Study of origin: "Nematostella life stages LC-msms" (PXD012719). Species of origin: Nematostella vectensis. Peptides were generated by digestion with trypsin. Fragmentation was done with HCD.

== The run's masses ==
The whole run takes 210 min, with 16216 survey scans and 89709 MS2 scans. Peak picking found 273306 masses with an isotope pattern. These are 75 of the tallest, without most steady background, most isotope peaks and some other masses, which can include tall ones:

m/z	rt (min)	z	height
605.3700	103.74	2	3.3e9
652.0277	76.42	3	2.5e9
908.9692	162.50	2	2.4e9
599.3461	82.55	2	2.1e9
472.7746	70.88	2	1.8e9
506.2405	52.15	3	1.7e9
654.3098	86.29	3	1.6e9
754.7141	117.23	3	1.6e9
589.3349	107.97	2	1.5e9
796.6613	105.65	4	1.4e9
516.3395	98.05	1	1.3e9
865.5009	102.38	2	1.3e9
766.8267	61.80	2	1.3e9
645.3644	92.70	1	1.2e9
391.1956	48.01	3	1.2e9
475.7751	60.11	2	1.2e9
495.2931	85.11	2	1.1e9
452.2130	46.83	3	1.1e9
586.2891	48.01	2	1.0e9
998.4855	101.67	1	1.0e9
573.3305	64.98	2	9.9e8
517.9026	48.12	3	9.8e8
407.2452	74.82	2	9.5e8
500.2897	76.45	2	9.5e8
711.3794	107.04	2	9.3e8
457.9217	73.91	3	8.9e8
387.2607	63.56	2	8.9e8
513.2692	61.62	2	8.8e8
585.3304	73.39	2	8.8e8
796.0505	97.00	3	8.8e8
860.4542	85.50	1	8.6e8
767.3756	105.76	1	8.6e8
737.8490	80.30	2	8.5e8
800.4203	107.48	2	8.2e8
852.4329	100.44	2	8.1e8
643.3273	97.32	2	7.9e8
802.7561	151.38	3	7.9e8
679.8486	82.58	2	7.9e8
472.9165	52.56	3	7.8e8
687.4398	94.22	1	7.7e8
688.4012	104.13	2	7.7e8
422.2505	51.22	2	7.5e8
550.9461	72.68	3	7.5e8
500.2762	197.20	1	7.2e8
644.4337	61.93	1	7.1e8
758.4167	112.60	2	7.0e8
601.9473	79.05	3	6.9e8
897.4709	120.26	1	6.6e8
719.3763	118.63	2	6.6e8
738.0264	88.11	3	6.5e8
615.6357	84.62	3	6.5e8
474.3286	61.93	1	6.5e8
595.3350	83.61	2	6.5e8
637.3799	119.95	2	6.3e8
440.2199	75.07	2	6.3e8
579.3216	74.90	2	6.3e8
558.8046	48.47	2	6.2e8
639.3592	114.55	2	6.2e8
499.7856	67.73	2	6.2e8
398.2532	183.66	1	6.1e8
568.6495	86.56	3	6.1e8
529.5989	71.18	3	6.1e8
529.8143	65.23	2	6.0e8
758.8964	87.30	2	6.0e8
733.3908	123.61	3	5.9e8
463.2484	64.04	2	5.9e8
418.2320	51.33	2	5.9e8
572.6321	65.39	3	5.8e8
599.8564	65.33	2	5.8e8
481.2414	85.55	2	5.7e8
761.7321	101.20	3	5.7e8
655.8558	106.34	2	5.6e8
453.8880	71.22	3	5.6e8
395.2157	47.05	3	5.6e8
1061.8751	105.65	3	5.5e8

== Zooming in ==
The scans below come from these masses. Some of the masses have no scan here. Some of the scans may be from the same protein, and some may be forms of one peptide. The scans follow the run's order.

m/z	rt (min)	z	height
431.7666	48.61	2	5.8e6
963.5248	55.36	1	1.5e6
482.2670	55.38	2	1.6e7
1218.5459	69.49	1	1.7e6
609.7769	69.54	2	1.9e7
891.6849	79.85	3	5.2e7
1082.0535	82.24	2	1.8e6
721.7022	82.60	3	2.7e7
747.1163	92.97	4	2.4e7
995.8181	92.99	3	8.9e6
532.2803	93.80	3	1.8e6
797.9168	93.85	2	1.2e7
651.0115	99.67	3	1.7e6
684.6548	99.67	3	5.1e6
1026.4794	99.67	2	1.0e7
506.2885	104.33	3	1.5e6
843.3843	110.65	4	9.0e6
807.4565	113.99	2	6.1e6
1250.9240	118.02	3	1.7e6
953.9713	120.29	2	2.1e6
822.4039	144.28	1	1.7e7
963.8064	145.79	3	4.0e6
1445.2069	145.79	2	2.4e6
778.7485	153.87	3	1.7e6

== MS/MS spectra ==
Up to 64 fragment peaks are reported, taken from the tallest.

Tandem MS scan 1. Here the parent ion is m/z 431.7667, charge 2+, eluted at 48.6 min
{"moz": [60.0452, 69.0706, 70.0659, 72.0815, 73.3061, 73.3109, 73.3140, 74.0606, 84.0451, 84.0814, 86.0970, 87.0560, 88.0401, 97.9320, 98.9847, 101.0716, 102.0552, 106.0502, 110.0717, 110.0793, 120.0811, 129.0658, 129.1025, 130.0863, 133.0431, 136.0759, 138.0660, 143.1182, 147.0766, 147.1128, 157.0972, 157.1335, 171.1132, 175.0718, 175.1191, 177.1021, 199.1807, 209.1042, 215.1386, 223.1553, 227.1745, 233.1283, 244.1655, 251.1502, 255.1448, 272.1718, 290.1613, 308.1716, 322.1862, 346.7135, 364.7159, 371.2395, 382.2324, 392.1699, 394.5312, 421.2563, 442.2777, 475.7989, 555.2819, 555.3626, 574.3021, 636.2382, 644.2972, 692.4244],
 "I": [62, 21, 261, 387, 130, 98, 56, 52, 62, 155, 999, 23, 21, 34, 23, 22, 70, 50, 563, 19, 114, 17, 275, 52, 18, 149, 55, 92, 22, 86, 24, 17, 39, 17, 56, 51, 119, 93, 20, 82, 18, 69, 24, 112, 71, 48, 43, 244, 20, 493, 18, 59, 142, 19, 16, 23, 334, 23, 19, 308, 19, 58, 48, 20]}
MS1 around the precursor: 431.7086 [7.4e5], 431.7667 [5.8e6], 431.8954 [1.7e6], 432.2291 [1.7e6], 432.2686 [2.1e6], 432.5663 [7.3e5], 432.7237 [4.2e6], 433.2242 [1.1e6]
Ions assigned:
175.12 y1 +R
272.17 y2 +P
371.24 y3 +V
442.28 y4 +A
555.36 y5 +L
692.42 y6 +H
346.71 y6(2+)
382.23 y7(2+) +A
171.11 b2 +VA
308.17 b3 +H
421.26 b4 +L
255.14 y2-NH3
290.16 b3-H2O
143.12 a2
209.10 internal-AH
223.16 internal-HL-CO
251.15 internal-HL
322.19 internal-AHL
70.07 imm. P
72.08 imm. V
86.10 imm. L/I
110.07 imm. H
Candidate: VAHLAVPR
Probability correct: 0.99
Source protein: transketolase (NEMVEDRAFT_v1g162417, A7RT86)

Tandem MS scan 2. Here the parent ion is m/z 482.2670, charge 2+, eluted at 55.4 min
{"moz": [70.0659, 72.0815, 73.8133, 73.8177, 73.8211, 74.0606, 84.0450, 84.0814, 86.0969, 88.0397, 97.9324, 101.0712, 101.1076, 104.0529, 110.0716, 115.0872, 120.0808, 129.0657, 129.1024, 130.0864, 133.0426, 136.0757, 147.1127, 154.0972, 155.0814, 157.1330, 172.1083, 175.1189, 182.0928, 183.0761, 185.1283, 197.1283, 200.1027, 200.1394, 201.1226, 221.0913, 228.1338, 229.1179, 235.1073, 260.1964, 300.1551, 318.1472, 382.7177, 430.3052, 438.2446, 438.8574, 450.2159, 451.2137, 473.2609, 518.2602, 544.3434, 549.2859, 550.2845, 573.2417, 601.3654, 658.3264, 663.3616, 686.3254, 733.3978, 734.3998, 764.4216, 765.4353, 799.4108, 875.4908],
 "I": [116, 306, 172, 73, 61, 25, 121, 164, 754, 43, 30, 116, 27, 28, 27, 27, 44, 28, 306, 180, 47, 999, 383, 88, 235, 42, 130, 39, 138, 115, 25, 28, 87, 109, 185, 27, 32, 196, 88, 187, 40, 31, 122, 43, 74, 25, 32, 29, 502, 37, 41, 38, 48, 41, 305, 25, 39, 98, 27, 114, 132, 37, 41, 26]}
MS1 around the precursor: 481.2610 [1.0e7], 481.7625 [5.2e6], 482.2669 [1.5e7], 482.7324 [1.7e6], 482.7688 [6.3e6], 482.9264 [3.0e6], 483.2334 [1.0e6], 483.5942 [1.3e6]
Ions assigned:
147.11 y1 +K
260.20 y2 +L
430.31 y4 +GL
544.34 y5 +N
601.37 y6 +G
764.42 y7 +Y
382.72 y7(2+)
200.10 b2 +QA
129.10 y1-H2O
130.09 y1-NH3
182.09 b2-H2O
183.08 b2-NH3
573.24 b6-H2O
686.33 b7-H2O
799.41 b8-H2O
101.07 a1
172.11 a2
473.26 prec-H2O(2+)
221.09 internal-YG
235.11 internal-AY
84.05 imm. Q-NH3
84.08 imm. K-NH3
86.10 imm. L/I
101.11 imm. K
136.08 imm. Y
Candidate: QAYGNGLLK
Probability correct: 0.99
Source protein: transketolase (NEMVEDRAFT_v1g162417, A7RT86)

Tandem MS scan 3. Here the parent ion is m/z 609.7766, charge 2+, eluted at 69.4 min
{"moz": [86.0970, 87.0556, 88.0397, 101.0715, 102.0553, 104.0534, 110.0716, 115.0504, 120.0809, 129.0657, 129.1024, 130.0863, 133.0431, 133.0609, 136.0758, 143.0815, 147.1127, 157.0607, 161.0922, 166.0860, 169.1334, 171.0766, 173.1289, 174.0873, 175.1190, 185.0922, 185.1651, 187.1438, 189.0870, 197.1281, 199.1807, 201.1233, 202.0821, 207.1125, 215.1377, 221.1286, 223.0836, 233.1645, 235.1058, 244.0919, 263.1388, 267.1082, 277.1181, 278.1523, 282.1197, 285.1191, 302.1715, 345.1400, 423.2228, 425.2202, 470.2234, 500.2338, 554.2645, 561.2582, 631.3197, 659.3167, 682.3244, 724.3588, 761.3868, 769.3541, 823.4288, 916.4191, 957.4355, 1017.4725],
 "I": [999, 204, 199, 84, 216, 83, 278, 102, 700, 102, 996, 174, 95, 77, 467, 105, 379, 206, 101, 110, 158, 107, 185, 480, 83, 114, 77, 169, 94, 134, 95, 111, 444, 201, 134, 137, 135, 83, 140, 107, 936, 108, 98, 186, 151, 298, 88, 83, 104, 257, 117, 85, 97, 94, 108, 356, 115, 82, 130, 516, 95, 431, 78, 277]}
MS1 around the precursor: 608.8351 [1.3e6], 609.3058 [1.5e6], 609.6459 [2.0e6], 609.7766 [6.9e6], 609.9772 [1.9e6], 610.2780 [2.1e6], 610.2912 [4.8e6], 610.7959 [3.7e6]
Ions assigned:
147.11 y1 +K
278.15 y2 +M
425.22 y3 +F
554.26 y4 +E
682.32 y5 +Q
769.35 y6 +S
916.42 y7 +F
1017.47 y8 +T
202.08 b2 +NS
129.10 y1-H2O
130.09 y1-NH3
500.23 y8-H2O(2+)
285.12 b3-H2O
87.06 a1
174.09 a2
345.14 internal-SQE
101.07 imm. Q
102.06 imm. E
104.05 imm. M
120.08 imm. F
Candidate: NSTFSQEFMK
Probability correct: 0.99
Source protein: transketolase (NEMVEDRAFT_v1g162417, A7RT86)

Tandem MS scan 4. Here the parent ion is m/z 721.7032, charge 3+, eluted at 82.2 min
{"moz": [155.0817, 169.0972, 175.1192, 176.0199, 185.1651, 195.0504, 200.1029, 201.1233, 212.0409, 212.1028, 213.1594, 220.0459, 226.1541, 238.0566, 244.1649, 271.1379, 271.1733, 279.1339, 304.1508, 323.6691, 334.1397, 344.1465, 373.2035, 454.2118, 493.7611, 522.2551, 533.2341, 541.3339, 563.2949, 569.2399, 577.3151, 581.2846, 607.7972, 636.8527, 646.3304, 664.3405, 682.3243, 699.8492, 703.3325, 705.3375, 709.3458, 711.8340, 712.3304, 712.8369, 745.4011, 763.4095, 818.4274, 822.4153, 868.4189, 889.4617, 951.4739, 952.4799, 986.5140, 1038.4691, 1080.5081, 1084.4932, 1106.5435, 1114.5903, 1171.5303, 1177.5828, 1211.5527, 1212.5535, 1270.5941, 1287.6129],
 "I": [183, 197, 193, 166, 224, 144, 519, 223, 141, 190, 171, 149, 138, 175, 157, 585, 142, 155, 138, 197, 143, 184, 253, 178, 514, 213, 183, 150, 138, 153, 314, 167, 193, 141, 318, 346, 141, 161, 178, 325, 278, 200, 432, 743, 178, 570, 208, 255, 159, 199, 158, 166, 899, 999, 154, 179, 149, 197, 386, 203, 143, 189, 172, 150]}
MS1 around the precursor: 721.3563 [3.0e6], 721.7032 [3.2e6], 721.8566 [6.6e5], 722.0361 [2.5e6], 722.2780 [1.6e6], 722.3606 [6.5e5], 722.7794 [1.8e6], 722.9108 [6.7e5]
Ions assigned:
705.34 y6
818.43 y7 +I
889.46 y8 +A
986.51 y9 +P
493.76 y9(2+)
1287.61 y12 +DDA
563.29 b6
664.34 b7 +T
763.41 b8 +V
1106.54 b11 +IDD
1177.58 b12 +A
646.33 b7-H2O
323.67 b7-H2O(2+)
745.40 b8-H2O
373.20 b8-H2O(2+)
344.15 internal-IDD
Candidate: HSLGPATVIDDAPAIDNTEVK
Probability correct: 0.90
Source protein: transketolase (NEMVEDRAFT_v1g162417, A7RT86)

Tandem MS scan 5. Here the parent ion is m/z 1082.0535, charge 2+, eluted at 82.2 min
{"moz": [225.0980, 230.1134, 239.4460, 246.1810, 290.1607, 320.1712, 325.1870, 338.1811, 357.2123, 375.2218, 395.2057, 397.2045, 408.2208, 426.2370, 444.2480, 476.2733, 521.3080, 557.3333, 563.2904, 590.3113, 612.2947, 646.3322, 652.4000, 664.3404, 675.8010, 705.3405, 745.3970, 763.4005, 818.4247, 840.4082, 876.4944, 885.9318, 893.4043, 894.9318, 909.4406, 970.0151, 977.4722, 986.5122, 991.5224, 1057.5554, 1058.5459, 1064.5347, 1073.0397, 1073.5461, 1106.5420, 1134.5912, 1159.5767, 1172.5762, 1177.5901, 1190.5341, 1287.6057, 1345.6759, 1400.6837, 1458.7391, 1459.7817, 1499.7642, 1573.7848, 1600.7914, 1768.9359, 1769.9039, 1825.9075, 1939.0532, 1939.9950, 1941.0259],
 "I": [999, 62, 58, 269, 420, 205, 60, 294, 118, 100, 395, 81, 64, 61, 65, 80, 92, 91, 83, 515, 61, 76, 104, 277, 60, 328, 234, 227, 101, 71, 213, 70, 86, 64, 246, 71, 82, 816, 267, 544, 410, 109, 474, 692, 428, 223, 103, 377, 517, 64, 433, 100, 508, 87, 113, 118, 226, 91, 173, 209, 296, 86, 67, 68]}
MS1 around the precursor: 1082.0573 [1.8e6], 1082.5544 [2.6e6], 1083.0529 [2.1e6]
Same neutral mass as scan 4, at another charge and at about the same time. Recurring here: that scan's b7, b8, b11, b12, y6, y7, y9 and y12.
Ions assigned:
246.18 y2 +VK
375.22 y3 +E
476.27 y4 +T
590.31 y5 +N
705.34 y6 +D
818.42 y7 +I
986.51 y9 +PA
1057.56 y10 +A
1172.58 y11 +D
1287.61 y12 +D
1400.68 y13 +I
1499.76 y14 +V
1600.79 y15 +T
1825.91 y18 +GPA
970.02 y19(2+) +L
225.10 b2 +HS
338.18 b3 +L
395.21 b4 +G
563.29 b6 +PA
664.34 b7 +T
763.40 b8 +V
876.49 b9 +I
991.52 b10 +D
1106.54 b11 +D
1177.59 b12 +A
1345.68 b14 +PA
1458.74 b15 +I
1573.78 b16 +D
894.93 b18(2+) +NT
357.21 y3-H2O
320.17 b3-H2O
646.33 b7-H2O
745.40 b8-H2O
1159.58 b12-H2O
885.93 b18-H2O(2+)
1073.04 prec-H2O(2+)
1073.55 prec-NH3(2+)
397.20 internal-PAID
612.29 internal-PAIDNT
Candidate: HSLGPATVIDDAPAIDNTEVK
Probability correct: 0.99
Source protein: transketolase (NEMVEDRAFT_v1g162417, A7RT86)

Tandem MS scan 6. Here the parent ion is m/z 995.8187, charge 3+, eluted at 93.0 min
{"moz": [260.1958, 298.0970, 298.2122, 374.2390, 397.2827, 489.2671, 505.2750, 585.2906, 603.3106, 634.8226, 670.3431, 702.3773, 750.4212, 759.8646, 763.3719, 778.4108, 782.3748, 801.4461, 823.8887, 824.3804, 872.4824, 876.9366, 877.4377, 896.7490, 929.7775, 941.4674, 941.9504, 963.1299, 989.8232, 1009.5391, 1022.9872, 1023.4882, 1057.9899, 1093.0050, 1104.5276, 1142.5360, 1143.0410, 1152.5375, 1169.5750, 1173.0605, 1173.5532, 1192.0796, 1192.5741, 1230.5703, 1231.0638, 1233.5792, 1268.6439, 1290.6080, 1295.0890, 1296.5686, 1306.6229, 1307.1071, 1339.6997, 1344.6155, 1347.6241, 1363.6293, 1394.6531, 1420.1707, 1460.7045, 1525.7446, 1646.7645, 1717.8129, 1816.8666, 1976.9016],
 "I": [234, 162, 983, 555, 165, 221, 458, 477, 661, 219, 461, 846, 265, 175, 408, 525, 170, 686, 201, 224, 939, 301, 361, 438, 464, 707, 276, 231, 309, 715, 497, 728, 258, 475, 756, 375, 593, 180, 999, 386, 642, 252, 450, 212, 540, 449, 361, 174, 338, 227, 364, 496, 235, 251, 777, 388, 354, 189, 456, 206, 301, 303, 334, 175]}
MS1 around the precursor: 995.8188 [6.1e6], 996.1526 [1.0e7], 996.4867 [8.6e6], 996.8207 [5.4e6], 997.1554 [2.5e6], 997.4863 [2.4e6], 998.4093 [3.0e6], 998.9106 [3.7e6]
Ions assigned:
260.20 y2 +IK
374.24 y3 +N
489.27 y4 +D
603.31 y5 +N
702.38 y6 +V
801.45 y7 +V
872.48 y8 +A
1009.54 y9 +H
505.28 y9(2+)
1169.58 y10 +C[Carbamidomethyl]
585.29 y10(2+)
1268.64 y11 +V
634.82 y11(2+)
670.34 y12(2+) +A
1525.74 y14 +GE
763.37 y14(2+)
876.94 y17(2+) +GGI
1022.99 y19(2+) +YE
1173.06 y21(2+) +HY
1230.57 y22(2+) +D
1295.09 y23(2+) +E
1344.62 y24(2+) +V
896.75 y24(3+)
929.78 y25(3+) +V
298.21 b3 +VVV
397.28 b4 +V
778.41 b7 +EDH
941.47 b8 +Y
1104.53 b9 +Y
1233.58 b10 +E
1290.61 b11 +G
1347.62 b12 +G
1460.70 b13 +I
1646.76 b15 +GE
823.89 b15(2+)
1717.81 b16 +A
1816.87 b17 +V
1976.90 b18 +C[Carbamidomethyl]
1093.01 b20(2+) +HA
1142.54 b21(2+) +V
1192.08 b22(2+) +V
1306.62 b24(2+) +ND
1363.63 b25(2+) +N
1420.17 b26(2+) +I
1152.54 y10-NH3
989.82 prec-H2O(3+)
298.10 internal-C[Carbamidomethyl]H
877.44 y17(2+) 13C
1023.49 y19(2+) 13C
1143.04 b21(2+) 13C
1173.55 y21(2+) 13C
1192.57 b22(2+) 13C
1231.06 y22(2+) 13C
Candidate: VVVVEDHYYEGGIGEAVC[Carbamidomethyl]HAVVNDNIK
Probability correct: 0.99
Source protein: transketolase (NEMVEDRAFT_v1g162417, A7RT86)

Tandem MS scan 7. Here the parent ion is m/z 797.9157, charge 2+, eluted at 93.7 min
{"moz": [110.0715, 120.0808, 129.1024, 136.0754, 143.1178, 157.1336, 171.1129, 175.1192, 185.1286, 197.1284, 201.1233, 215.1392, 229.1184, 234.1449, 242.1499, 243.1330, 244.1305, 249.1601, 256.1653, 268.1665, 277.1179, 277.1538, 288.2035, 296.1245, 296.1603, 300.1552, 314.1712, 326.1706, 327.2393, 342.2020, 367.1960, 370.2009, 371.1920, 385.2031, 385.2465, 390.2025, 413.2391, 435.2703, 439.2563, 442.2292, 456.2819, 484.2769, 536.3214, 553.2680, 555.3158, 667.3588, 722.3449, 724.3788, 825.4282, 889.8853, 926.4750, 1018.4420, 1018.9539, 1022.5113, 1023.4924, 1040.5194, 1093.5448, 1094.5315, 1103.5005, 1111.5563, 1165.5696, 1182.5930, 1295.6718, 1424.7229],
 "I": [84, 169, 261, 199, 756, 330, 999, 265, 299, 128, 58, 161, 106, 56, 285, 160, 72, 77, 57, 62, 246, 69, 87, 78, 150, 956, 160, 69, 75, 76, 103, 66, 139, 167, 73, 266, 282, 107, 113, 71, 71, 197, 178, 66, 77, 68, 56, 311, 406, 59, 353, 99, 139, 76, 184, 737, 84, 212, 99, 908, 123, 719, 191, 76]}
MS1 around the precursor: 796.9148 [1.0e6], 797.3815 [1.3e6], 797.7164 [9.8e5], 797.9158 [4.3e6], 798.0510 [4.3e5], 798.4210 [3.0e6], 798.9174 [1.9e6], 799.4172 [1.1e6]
Ions assigned:
175.12 y1 +R
288.20 y2 +I
435.27 y3 +F
536.32 y4 +T
667.36 y5 +M
724.38 y6 +G
825.43 y7 +T
926.48 y8 +T
1040.52 y9 +N
1111.56 y10 +A
1182.59 y11 +A
1295.67 y12 +L
1424.72 y13 +E
171.11 b2 +AV
300.16 b3 +E
413.24 b4 +L
484.28 b5 +A
555.32 b6 +A
1022.51 y9-H2O
1023.49 y9-NH3
1093.54 y10-H2O
1094.53 y10-NH3
1165.57 y11-NH3
143.12 a2
385.25 a4
456.28 a5
157.13 internal-LA-CO
185.13 internal-LA
201.12 internal-VE-CO
215.14 internal-EL-CO
229.12 internal-VE
243.13 internal-EL
256.17 internal-LAA
296.16 internal-ELA-H2O
314.17 internal-ELA
342.20 internal-VEL
120.08 imm. F
Candidate: AVELAANTTGMTFIR
Probability correct: 0.99
Source protein: transketolase (NEMVEDRAFT_v1g162417, A7RT86)

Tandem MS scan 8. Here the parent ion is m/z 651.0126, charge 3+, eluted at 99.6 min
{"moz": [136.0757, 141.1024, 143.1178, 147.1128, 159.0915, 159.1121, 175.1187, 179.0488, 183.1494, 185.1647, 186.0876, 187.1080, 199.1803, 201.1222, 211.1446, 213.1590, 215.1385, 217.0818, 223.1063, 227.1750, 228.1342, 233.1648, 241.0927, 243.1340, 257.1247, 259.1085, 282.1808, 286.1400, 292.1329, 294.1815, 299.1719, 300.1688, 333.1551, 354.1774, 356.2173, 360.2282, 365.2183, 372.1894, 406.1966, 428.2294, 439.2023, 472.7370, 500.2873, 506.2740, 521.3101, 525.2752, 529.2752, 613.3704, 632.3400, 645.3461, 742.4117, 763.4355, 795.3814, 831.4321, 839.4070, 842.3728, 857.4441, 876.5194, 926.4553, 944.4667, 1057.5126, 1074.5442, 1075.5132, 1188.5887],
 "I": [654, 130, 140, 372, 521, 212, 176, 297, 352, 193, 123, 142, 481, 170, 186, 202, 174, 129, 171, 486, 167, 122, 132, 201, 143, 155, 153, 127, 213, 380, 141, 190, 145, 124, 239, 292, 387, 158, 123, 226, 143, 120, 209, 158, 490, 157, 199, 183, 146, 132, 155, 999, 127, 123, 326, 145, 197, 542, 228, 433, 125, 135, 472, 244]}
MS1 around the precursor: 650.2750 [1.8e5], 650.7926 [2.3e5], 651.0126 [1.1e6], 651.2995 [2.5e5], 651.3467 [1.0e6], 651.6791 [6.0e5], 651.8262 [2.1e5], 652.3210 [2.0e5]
Ions assigned:
147.11 y1 +K
294.18 y2 +F
365.22 y3 +A
521.31 y5 +GV
763.44 y7 +IE
876.52 y8 +L
500.29 b6
613.37 b7 +L
742.41 b8 +E
857.44 b9 +D
944.47 b10 +S
472.74 b10(2+)
1075.51 b11 +M
1188.59 b12 +L
632.34 y6-H2O
211.14 b2-NH3
926.46 b10-H2O
1057.51 b11-H2O
645.35 prec-NH3(3+)
186.09 internal-GGA
228.13 internal-GVA
286.14 internal-EGV
299.17 internal-GGAL
356.22 internal-LIE
Candidate: KVSGGALEDSMLIEGVAFK
Probability correct: 0.99
Source protein: T-complex protein 1 subunit eta (NEMVEDRAFT_v1g238513, A7RIF0)

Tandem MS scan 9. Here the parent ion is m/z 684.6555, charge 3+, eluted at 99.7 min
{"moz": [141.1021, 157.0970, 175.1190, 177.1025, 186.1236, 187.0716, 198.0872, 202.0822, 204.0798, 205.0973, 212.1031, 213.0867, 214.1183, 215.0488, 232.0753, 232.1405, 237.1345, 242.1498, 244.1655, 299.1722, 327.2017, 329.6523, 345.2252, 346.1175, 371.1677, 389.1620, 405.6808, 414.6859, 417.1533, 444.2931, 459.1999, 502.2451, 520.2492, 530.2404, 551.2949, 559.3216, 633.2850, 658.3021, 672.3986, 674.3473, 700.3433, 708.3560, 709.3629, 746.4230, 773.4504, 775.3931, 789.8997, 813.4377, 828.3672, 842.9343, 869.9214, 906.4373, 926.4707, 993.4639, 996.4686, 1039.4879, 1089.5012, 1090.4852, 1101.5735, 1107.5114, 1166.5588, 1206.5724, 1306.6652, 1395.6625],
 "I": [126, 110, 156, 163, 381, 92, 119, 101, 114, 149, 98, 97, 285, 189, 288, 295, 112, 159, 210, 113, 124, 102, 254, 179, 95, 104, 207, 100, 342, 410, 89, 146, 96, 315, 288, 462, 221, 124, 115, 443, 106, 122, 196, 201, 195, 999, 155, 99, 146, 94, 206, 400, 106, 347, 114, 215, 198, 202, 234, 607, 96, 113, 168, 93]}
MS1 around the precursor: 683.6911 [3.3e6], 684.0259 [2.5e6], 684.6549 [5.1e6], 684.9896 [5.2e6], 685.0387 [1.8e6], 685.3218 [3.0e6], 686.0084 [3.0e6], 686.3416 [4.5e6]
Ions assigned:
175.12 y1 +R
232.14 y2 +G
345.23 y3 +L
444.29 y4 +V
559.32 y5 +D
674.35 y6 +D
775.39 y7 +T
906.44 y8 +M
993.46 y9 +S
1107.51 y10 +N
1206.57 y11 +V
232.08 b2 +AC[Carbamidomethyl]
346.12 b4 +GG
417.15 b5 +A
530.24 b6 +I
658.30 b7 +Q
1089.50 y10-H2O
1090.49 y10-NH3
828.37 b9-H2O
204.08 a2
389.16 a5
502.25 a6
186.12 internal-VN-CO
202.08 internal-NS
214.12 internal-VN
242.15 internal-IQ
299.17 internal-GGAI
Candidate: AC[Carbamidomethyl]GGAIQTSVNSMTDDVLGR
Probability correct: 0.99
Source protein: T-complex protein 1 subunit eta (NEMVEDRAFT_v1g238513, A7RIF0)

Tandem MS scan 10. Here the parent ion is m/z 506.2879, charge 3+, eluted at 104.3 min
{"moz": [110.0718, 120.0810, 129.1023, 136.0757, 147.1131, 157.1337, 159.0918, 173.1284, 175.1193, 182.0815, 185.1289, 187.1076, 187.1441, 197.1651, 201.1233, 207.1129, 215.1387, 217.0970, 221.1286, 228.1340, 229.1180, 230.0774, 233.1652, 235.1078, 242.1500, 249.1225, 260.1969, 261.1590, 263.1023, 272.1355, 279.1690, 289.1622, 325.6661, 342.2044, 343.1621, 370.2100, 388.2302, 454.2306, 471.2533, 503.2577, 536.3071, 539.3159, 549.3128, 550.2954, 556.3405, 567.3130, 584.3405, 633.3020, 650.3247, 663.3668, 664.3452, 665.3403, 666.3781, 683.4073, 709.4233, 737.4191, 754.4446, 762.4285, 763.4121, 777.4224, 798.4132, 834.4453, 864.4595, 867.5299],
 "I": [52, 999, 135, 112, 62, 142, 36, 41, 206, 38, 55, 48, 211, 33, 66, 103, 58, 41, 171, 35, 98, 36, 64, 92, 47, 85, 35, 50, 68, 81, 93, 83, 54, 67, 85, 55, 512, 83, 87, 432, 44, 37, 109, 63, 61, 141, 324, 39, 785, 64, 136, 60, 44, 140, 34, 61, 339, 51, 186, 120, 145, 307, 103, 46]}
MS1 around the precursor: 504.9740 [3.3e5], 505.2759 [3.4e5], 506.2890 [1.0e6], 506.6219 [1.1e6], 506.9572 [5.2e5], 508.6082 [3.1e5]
Ions assigned:
175.12 y1 +R
289.16 y2 +N
388.23 y3 +V
503.26 y4 +D
650.32 y5 +F
325.67 y5(2+)
763.41 y6 +I
834.45 y7 +A
471.25 b4
584.34 b5 +L
683.41 b6 +V
342.20 b6(2+)
754.44 b7 +A
867.53 b8 +I
272.14 y2-NH3
633.30 y5-NH3
454.23 b4-NH3
567.31 b5-NH3
666.38 b6-NH3
737.42 b7-NH3
157.13 internal-AI-CO
185.13 internal-AI
201.12 internal-LD-CO
228.13 internal-NL
229.12 internal-LD
230.08 internal-DN
233.17 internal-IF-CO
235.11 internal-FD-CO
261.16 internal-IF
263.10 internal-FD
343.16 internal-LDN
120.08 imm. F
Candidate: KLDNLVAIFDVNR
Probability correct: 0.99
Source protein: transketolase (NEMVEDRAFT_v1g162417, A7RT86)

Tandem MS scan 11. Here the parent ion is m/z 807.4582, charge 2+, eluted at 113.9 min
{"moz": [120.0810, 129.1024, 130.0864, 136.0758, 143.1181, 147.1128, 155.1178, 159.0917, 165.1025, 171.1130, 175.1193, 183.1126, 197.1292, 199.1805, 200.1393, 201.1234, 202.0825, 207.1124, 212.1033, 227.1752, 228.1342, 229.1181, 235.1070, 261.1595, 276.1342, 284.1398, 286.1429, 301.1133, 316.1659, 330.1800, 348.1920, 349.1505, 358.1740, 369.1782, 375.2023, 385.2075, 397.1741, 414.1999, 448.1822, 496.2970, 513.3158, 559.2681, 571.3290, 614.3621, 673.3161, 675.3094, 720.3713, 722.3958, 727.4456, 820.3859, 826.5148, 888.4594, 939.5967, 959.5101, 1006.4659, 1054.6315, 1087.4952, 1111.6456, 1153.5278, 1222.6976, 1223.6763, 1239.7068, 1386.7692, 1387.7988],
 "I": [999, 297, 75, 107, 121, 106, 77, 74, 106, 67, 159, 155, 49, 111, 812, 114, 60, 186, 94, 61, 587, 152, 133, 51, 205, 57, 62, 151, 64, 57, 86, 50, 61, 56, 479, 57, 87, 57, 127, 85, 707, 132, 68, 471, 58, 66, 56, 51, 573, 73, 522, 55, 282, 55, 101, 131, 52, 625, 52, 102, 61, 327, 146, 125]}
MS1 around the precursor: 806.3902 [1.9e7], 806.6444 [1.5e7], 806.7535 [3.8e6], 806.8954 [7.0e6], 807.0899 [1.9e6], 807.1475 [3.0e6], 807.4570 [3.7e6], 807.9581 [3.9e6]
Ions assigned:
175.12 y1 +R
513.32 y4 +PLQ
614.36 y5 +T
727.45 y6 +L
826.51 y7 +V
939.60 y8 +I
1054.63 y9 +D
1111.65 y10 +G
1239.71 y11 +Q
1386.77 y12 +F
228.13 b2 +NL
375.20 b3 +F
675.31 b6 +QGD
358.17 b3-NH3
200.14 a2
201.12 internal-DI-CO
229.12 internal-DI
261.16 internal-LF
276.13 internal-FQ
301.11 internal-QGD
385.21 internal-GDIV
414.20 internal-QGDI
448.18 internal-FQGD
120.08 imm. F
Candidate: NLFQGDIVLTPLQR
Probability correct: 0.99
Source protein: Peptidase M12A domain-containing protein (NEMVEDRAFT_v1g207958, A7S7E7)
Likely also present: NSFNFWFNPAEDK [z=2] - y1 147.11, b2 202.08, b3 349.15, y5 559.27, y6 673.32, y7 820.39, y8 1006.47, y9 1153.53

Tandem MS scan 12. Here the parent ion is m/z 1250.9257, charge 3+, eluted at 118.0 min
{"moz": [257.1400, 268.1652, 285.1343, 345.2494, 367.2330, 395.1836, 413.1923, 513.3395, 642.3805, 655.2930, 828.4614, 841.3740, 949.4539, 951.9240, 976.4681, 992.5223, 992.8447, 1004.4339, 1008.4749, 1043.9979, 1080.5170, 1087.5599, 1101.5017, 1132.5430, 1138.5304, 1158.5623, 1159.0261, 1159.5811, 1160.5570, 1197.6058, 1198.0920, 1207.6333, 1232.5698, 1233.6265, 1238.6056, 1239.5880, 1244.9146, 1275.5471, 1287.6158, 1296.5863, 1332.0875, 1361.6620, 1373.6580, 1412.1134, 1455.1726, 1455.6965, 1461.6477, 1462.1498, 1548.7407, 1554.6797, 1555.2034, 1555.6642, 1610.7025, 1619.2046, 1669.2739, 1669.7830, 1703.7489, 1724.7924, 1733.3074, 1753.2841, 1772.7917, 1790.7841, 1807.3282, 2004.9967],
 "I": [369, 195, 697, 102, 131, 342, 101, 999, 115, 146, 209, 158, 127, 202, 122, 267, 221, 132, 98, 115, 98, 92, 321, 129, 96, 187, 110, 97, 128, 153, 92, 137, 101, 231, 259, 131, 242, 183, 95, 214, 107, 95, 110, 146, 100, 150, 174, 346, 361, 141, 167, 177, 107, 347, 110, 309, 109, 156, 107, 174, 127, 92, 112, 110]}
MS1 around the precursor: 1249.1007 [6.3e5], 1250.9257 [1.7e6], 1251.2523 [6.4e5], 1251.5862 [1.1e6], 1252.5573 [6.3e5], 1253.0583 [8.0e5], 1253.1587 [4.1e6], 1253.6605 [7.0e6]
Ions assigned:
345.25 y3 +VVK
513.34 y5 +PA
642.38 y6 +E
828.46 y7 +W
1087.56 y9 +C[Carbamidomethyl]V
1548.74 y13
1373.66 y24(2+)
1455.17 y25(2+) +Y
1669.27 y29(2+)
1733.31 y30(2+) +Q
285.13 b2 +HF
413.19 b3 +Q
655.29 b6 +GGQ
841.37 b7 +W
1004.43 b8 +Y
1275.55 b11 +GVD
951.92 b16(2+)
1008.47 b17(2+) +I
1044.00 b18(2+) +A
1101.50 b19(2+) +D
1296.59 b22(2+) +NFE
1332.09 b23(2+) +A
1412.11 b24(2+) +C[Carbamidomethyl]
1461.65 b25(2+) +V
1554.68 b26(2+) +W
1619.20 b27(2+) +E
1724.79 y30-NH3(2+)
395.18 b3-H2O
1610.70 b27-NH3(2+)
257.14 a2
1244.91 prec-NH3(3+)
268.17 internal-PAV
367.23 internal-PAVV
1462.15 b25(2+) 13C
1669.78 y29(2+) 13C
Candidate: HFQGGQWYGVDINREDIADNFEAC[Carbamidomethyl]VWEPAVVK isolated at M+1
Probability correct: 0.99
Source protein: T-complex protein 1 subunit eta (NEMVEDRAFT_v1g238513, A7RIF0)

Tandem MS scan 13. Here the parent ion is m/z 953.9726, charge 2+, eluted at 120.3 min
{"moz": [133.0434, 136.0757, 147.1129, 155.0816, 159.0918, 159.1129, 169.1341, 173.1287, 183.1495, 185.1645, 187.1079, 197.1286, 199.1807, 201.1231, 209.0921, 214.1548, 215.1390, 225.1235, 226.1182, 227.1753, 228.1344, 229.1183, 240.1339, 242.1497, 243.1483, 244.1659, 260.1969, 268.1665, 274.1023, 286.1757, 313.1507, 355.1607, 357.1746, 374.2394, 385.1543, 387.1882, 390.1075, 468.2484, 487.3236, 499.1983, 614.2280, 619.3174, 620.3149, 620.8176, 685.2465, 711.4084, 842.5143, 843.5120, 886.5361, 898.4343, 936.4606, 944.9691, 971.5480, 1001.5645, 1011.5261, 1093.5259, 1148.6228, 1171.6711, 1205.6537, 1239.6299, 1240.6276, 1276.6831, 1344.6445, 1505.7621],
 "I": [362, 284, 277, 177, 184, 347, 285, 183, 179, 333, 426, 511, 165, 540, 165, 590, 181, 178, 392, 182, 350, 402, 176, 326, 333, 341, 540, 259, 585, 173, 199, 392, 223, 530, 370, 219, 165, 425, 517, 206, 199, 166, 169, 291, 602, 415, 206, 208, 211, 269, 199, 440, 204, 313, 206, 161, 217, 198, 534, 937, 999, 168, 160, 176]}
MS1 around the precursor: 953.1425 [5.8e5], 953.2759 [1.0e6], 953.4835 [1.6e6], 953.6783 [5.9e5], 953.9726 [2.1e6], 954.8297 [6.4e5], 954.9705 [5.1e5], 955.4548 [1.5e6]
Ions assigned:
260.20 y2 +KL
374.24 y3 +N
487.32 y4 +L
886.54 y8
1001.56 y9 +D
1148.62 y10 +F
1205.65 y11 +G
1276.68 y12 +A
1505.76 y14 +DN
242.15 b2 +QL
225.12 b2-NH3
385.15 b3-NH3
499.20 b4-H2O
614.23 b5-NH3
214.15 a2
944.97 prec-H2O(2+)
390.11 internal-C[Carbamidomethyl]DN
133.04 imm. C(cam)
Candidate: QLC[Carbamidomethyl]DNAGFDATNILNKL
Probability correct: 0.99
Source protein: T-complex protein 1 subunit eta (NEMVEDRAFT_v1g238513, A7RIF0)

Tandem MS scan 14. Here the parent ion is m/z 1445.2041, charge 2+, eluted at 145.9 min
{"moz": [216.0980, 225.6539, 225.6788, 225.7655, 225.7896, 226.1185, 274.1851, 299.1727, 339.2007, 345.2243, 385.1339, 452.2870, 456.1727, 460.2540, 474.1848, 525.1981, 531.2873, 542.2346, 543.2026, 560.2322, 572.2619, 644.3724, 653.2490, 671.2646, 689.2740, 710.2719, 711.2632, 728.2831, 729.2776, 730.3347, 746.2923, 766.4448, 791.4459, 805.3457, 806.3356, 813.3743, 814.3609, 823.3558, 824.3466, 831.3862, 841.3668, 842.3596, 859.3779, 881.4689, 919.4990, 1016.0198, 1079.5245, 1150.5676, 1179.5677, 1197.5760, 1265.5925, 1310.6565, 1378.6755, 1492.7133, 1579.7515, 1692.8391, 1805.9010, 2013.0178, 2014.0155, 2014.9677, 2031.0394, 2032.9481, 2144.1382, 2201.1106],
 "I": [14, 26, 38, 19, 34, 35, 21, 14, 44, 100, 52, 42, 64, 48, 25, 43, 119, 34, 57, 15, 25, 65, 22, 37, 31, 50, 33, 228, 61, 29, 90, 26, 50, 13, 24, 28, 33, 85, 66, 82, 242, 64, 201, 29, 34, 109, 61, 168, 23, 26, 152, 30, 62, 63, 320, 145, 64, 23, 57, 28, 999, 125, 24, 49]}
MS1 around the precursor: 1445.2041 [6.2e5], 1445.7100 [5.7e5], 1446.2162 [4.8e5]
Ions assigned:
274.19 y2 +VR
345.22 y3 +A
460.25 y4 +D
531.29 y5 +A
644.37 y6 +I
791.45 y7 +F
919.50 y8 +Q
1079.52 y9 +C[Carbamidomethyl]
1150.57 y10 +A
1265.59 y11 +D
1378.68 y12 +I
1492.71 y13 +N
1579.75 y14 +S
1692.84 y15 +I
1805.90 y16 +L
2031.04 y18 +PQ
1016.02 y18(2+)
2144.14 y19 +I
474.18 b5
689.27 b7 +SQ
746.29 b8 +G
859.38 b9 +I
1197.58 b12 +PQL
1310.66 b13 +I
2013.02 y18-H2O
2014.02 y18-NH3
385.13 b4-H2O
456.17 b5-H2O
543.20 b6-H2O
671.26 b7-H2O
728.28 b8-H2O
841.37 b9-H2O
842.36 b9-NH3
1179.57 b12-H2O
831.39 a9
216.10 internal-SQ
226.12 internal-PQ
299.17 internal-QGI
339.20 internal-IPQ
452.29 internal-IPQL
Candidate: EGTDASQGIPQLISNIDAC[Carbamidomethyl]QFIADAVR
Probability correct: 0.99
Source protein: T-complex protein 1 subunit eta (NEMVEDRAFT_v1g238513, A7RIF0)

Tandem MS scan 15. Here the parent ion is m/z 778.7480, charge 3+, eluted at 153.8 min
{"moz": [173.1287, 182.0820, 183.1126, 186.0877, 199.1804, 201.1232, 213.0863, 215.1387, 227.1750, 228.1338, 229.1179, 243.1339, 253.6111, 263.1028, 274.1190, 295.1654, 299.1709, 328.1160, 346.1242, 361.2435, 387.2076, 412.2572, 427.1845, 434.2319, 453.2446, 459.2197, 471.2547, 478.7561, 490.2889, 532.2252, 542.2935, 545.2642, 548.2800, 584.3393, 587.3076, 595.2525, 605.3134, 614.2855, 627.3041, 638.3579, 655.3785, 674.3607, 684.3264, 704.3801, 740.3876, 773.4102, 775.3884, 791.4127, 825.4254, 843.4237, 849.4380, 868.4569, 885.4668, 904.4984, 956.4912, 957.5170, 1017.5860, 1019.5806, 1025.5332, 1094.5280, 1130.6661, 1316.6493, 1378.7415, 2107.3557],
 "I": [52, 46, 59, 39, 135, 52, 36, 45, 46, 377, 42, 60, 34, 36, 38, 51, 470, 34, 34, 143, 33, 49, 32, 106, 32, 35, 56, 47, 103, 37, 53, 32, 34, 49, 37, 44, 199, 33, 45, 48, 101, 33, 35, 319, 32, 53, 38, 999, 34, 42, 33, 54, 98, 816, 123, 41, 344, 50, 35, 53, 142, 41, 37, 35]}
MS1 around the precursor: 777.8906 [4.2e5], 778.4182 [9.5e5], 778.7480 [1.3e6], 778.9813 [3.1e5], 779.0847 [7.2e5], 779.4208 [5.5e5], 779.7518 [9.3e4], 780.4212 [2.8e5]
Ions assigned:
361.24 y3 +TIK
490.29 y4 +E
605.31 y5 +D
704.38 y6 +V
791.41 y7 +S
904.50 y8 +L
1017.59 y9 +I
1130.67 y10 +L
228.13 b2 +IN
299.17 b3 +A
412.26 b4 +I
584.34 b6 +TA
655.38 b7 +A
885.47 b9 +TE
1316.65 b13
587.31 y5-H2O
773.41 y7-H2O
387.21 y7-H2O(2+)
1025.53 b11-H2O
173.13 internal-LS-CO
183.11 internal-LS-H2O
186.09 internal-NA
199.18 internal-LI-CO
201.12 internal-LS
215.14 internal-IT
227.18 internal-LI
328.12 internal-DET-H2O
346.12 internal-DET
Candidate: INAITAATEASC[Carbamidomethyl]LILSVDETIK isolated at M+1
Probability correct: 0.99
Source protein: T-complex protein 1 subunit eta (NEMVEDRAFT_v1g238513, A7RIF0)

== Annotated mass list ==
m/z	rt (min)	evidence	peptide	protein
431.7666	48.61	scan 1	VAHLAVPR	transketolase (A7RT86)
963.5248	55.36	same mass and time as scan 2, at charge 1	QAYGNGLLK	transketolase (A7RT86)
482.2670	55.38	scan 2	QAYGNGLLK	transketolase (A7RT86)
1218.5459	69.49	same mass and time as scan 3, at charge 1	NSTFSQEFMK	transketolase (A7RT86)
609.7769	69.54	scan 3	NSTFSQEFMK	transketolase (A7RT86)
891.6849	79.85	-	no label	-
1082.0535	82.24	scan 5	HSLGPATVIDDAPAIDNTEVK	transketolase (A7RT86)
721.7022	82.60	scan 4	HSLGPATVIDDAPAIDNTEVK	transketolase (A7RT86)
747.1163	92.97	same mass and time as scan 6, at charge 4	VVVVEDHYYEGGIGEAVC[Carbamidomethyl]HAVVNDNIK	transketolase (A7RT86)
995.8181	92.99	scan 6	VVVVEDHYYEGGIGEAVC[Carbamidomethyl]HAVVNDNIK	transketolase (A7RT86)
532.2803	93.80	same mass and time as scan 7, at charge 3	AVELAANTTGMTFIR	transketolase (A7RT86)
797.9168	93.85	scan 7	AVELAANTTGMTFIR	transketolase (A7RT86)
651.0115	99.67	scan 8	KVSGGALEDSMLIEGVAFK	T-complex protein 1 subunit eta (A7RIF0)
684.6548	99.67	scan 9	AC[Carbamidomethyl]GGAIQTSVNSMTDDVLGR	T-complex protein 1 subunit eta (A7RIF0)
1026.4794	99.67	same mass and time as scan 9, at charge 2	AC[Carbamidomethyl]GGAIQTSVNSMTDDVLGR	T-complex protein 1 subunit eta (A7RIF0)
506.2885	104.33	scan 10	KLDNLVAIFDVNR	transketolase (A7RT86)
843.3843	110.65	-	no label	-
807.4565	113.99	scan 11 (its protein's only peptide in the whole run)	NLFQGDIVLTPLQR	Peptidase M12A domain-containing protein (A7S7E7) (rests on one peptide)
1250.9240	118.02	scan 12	HFQGGQWYGVDINREDIADNFEAC[Carbamidomethyl]VWEPAVVK isolated at M+1	T-complex protein 1 subunit eta (A7RIF0)
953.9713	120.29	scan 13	QLC[Carbamidomethyl]DNAGFDATNILNKL	T-complex protein 1 subunit eta (A7RIF0)
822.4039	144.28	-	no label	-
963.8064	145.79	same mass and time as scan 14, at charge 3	EGTDASQGIPQLISNIDAC[Carbamidomethyl]QFIADAVR	T-complex protein 1 subunit eta (A7RIF0)
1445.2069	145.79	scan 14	EGTDASQGIPQLISNIDAC[Carbamidomethyl]QFIADAVR	T-complex protein 1 subunit eta (A7RIF0)
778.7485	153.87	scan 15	INAITAATEASC[Carbamidomethyl]LILSVDETIK isolated at M+1	T-complex protein 1 subunit eta (A7RIF0)

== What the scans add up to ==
- Scans 1, 2, 3, 4, 5, 6, 7 and 10: 7 peptides of transketolase (NEMVEDRAFT_v1g162417, A7RT86). These scans cover residues 175-187, 286-306, 323-331, 348-357, 461-475 and 560-594 of its 624 residues.
- Scans 8, 9, 12, 13, 14 and 15: 6 peptides of T-complex protein 1 subunit eta (NEMVEDRAFT_v1g238513, A7RIF0). These scans cover residues 10-36, 198-216, 324-343, 447-463 and 467-520 of its 545 residues.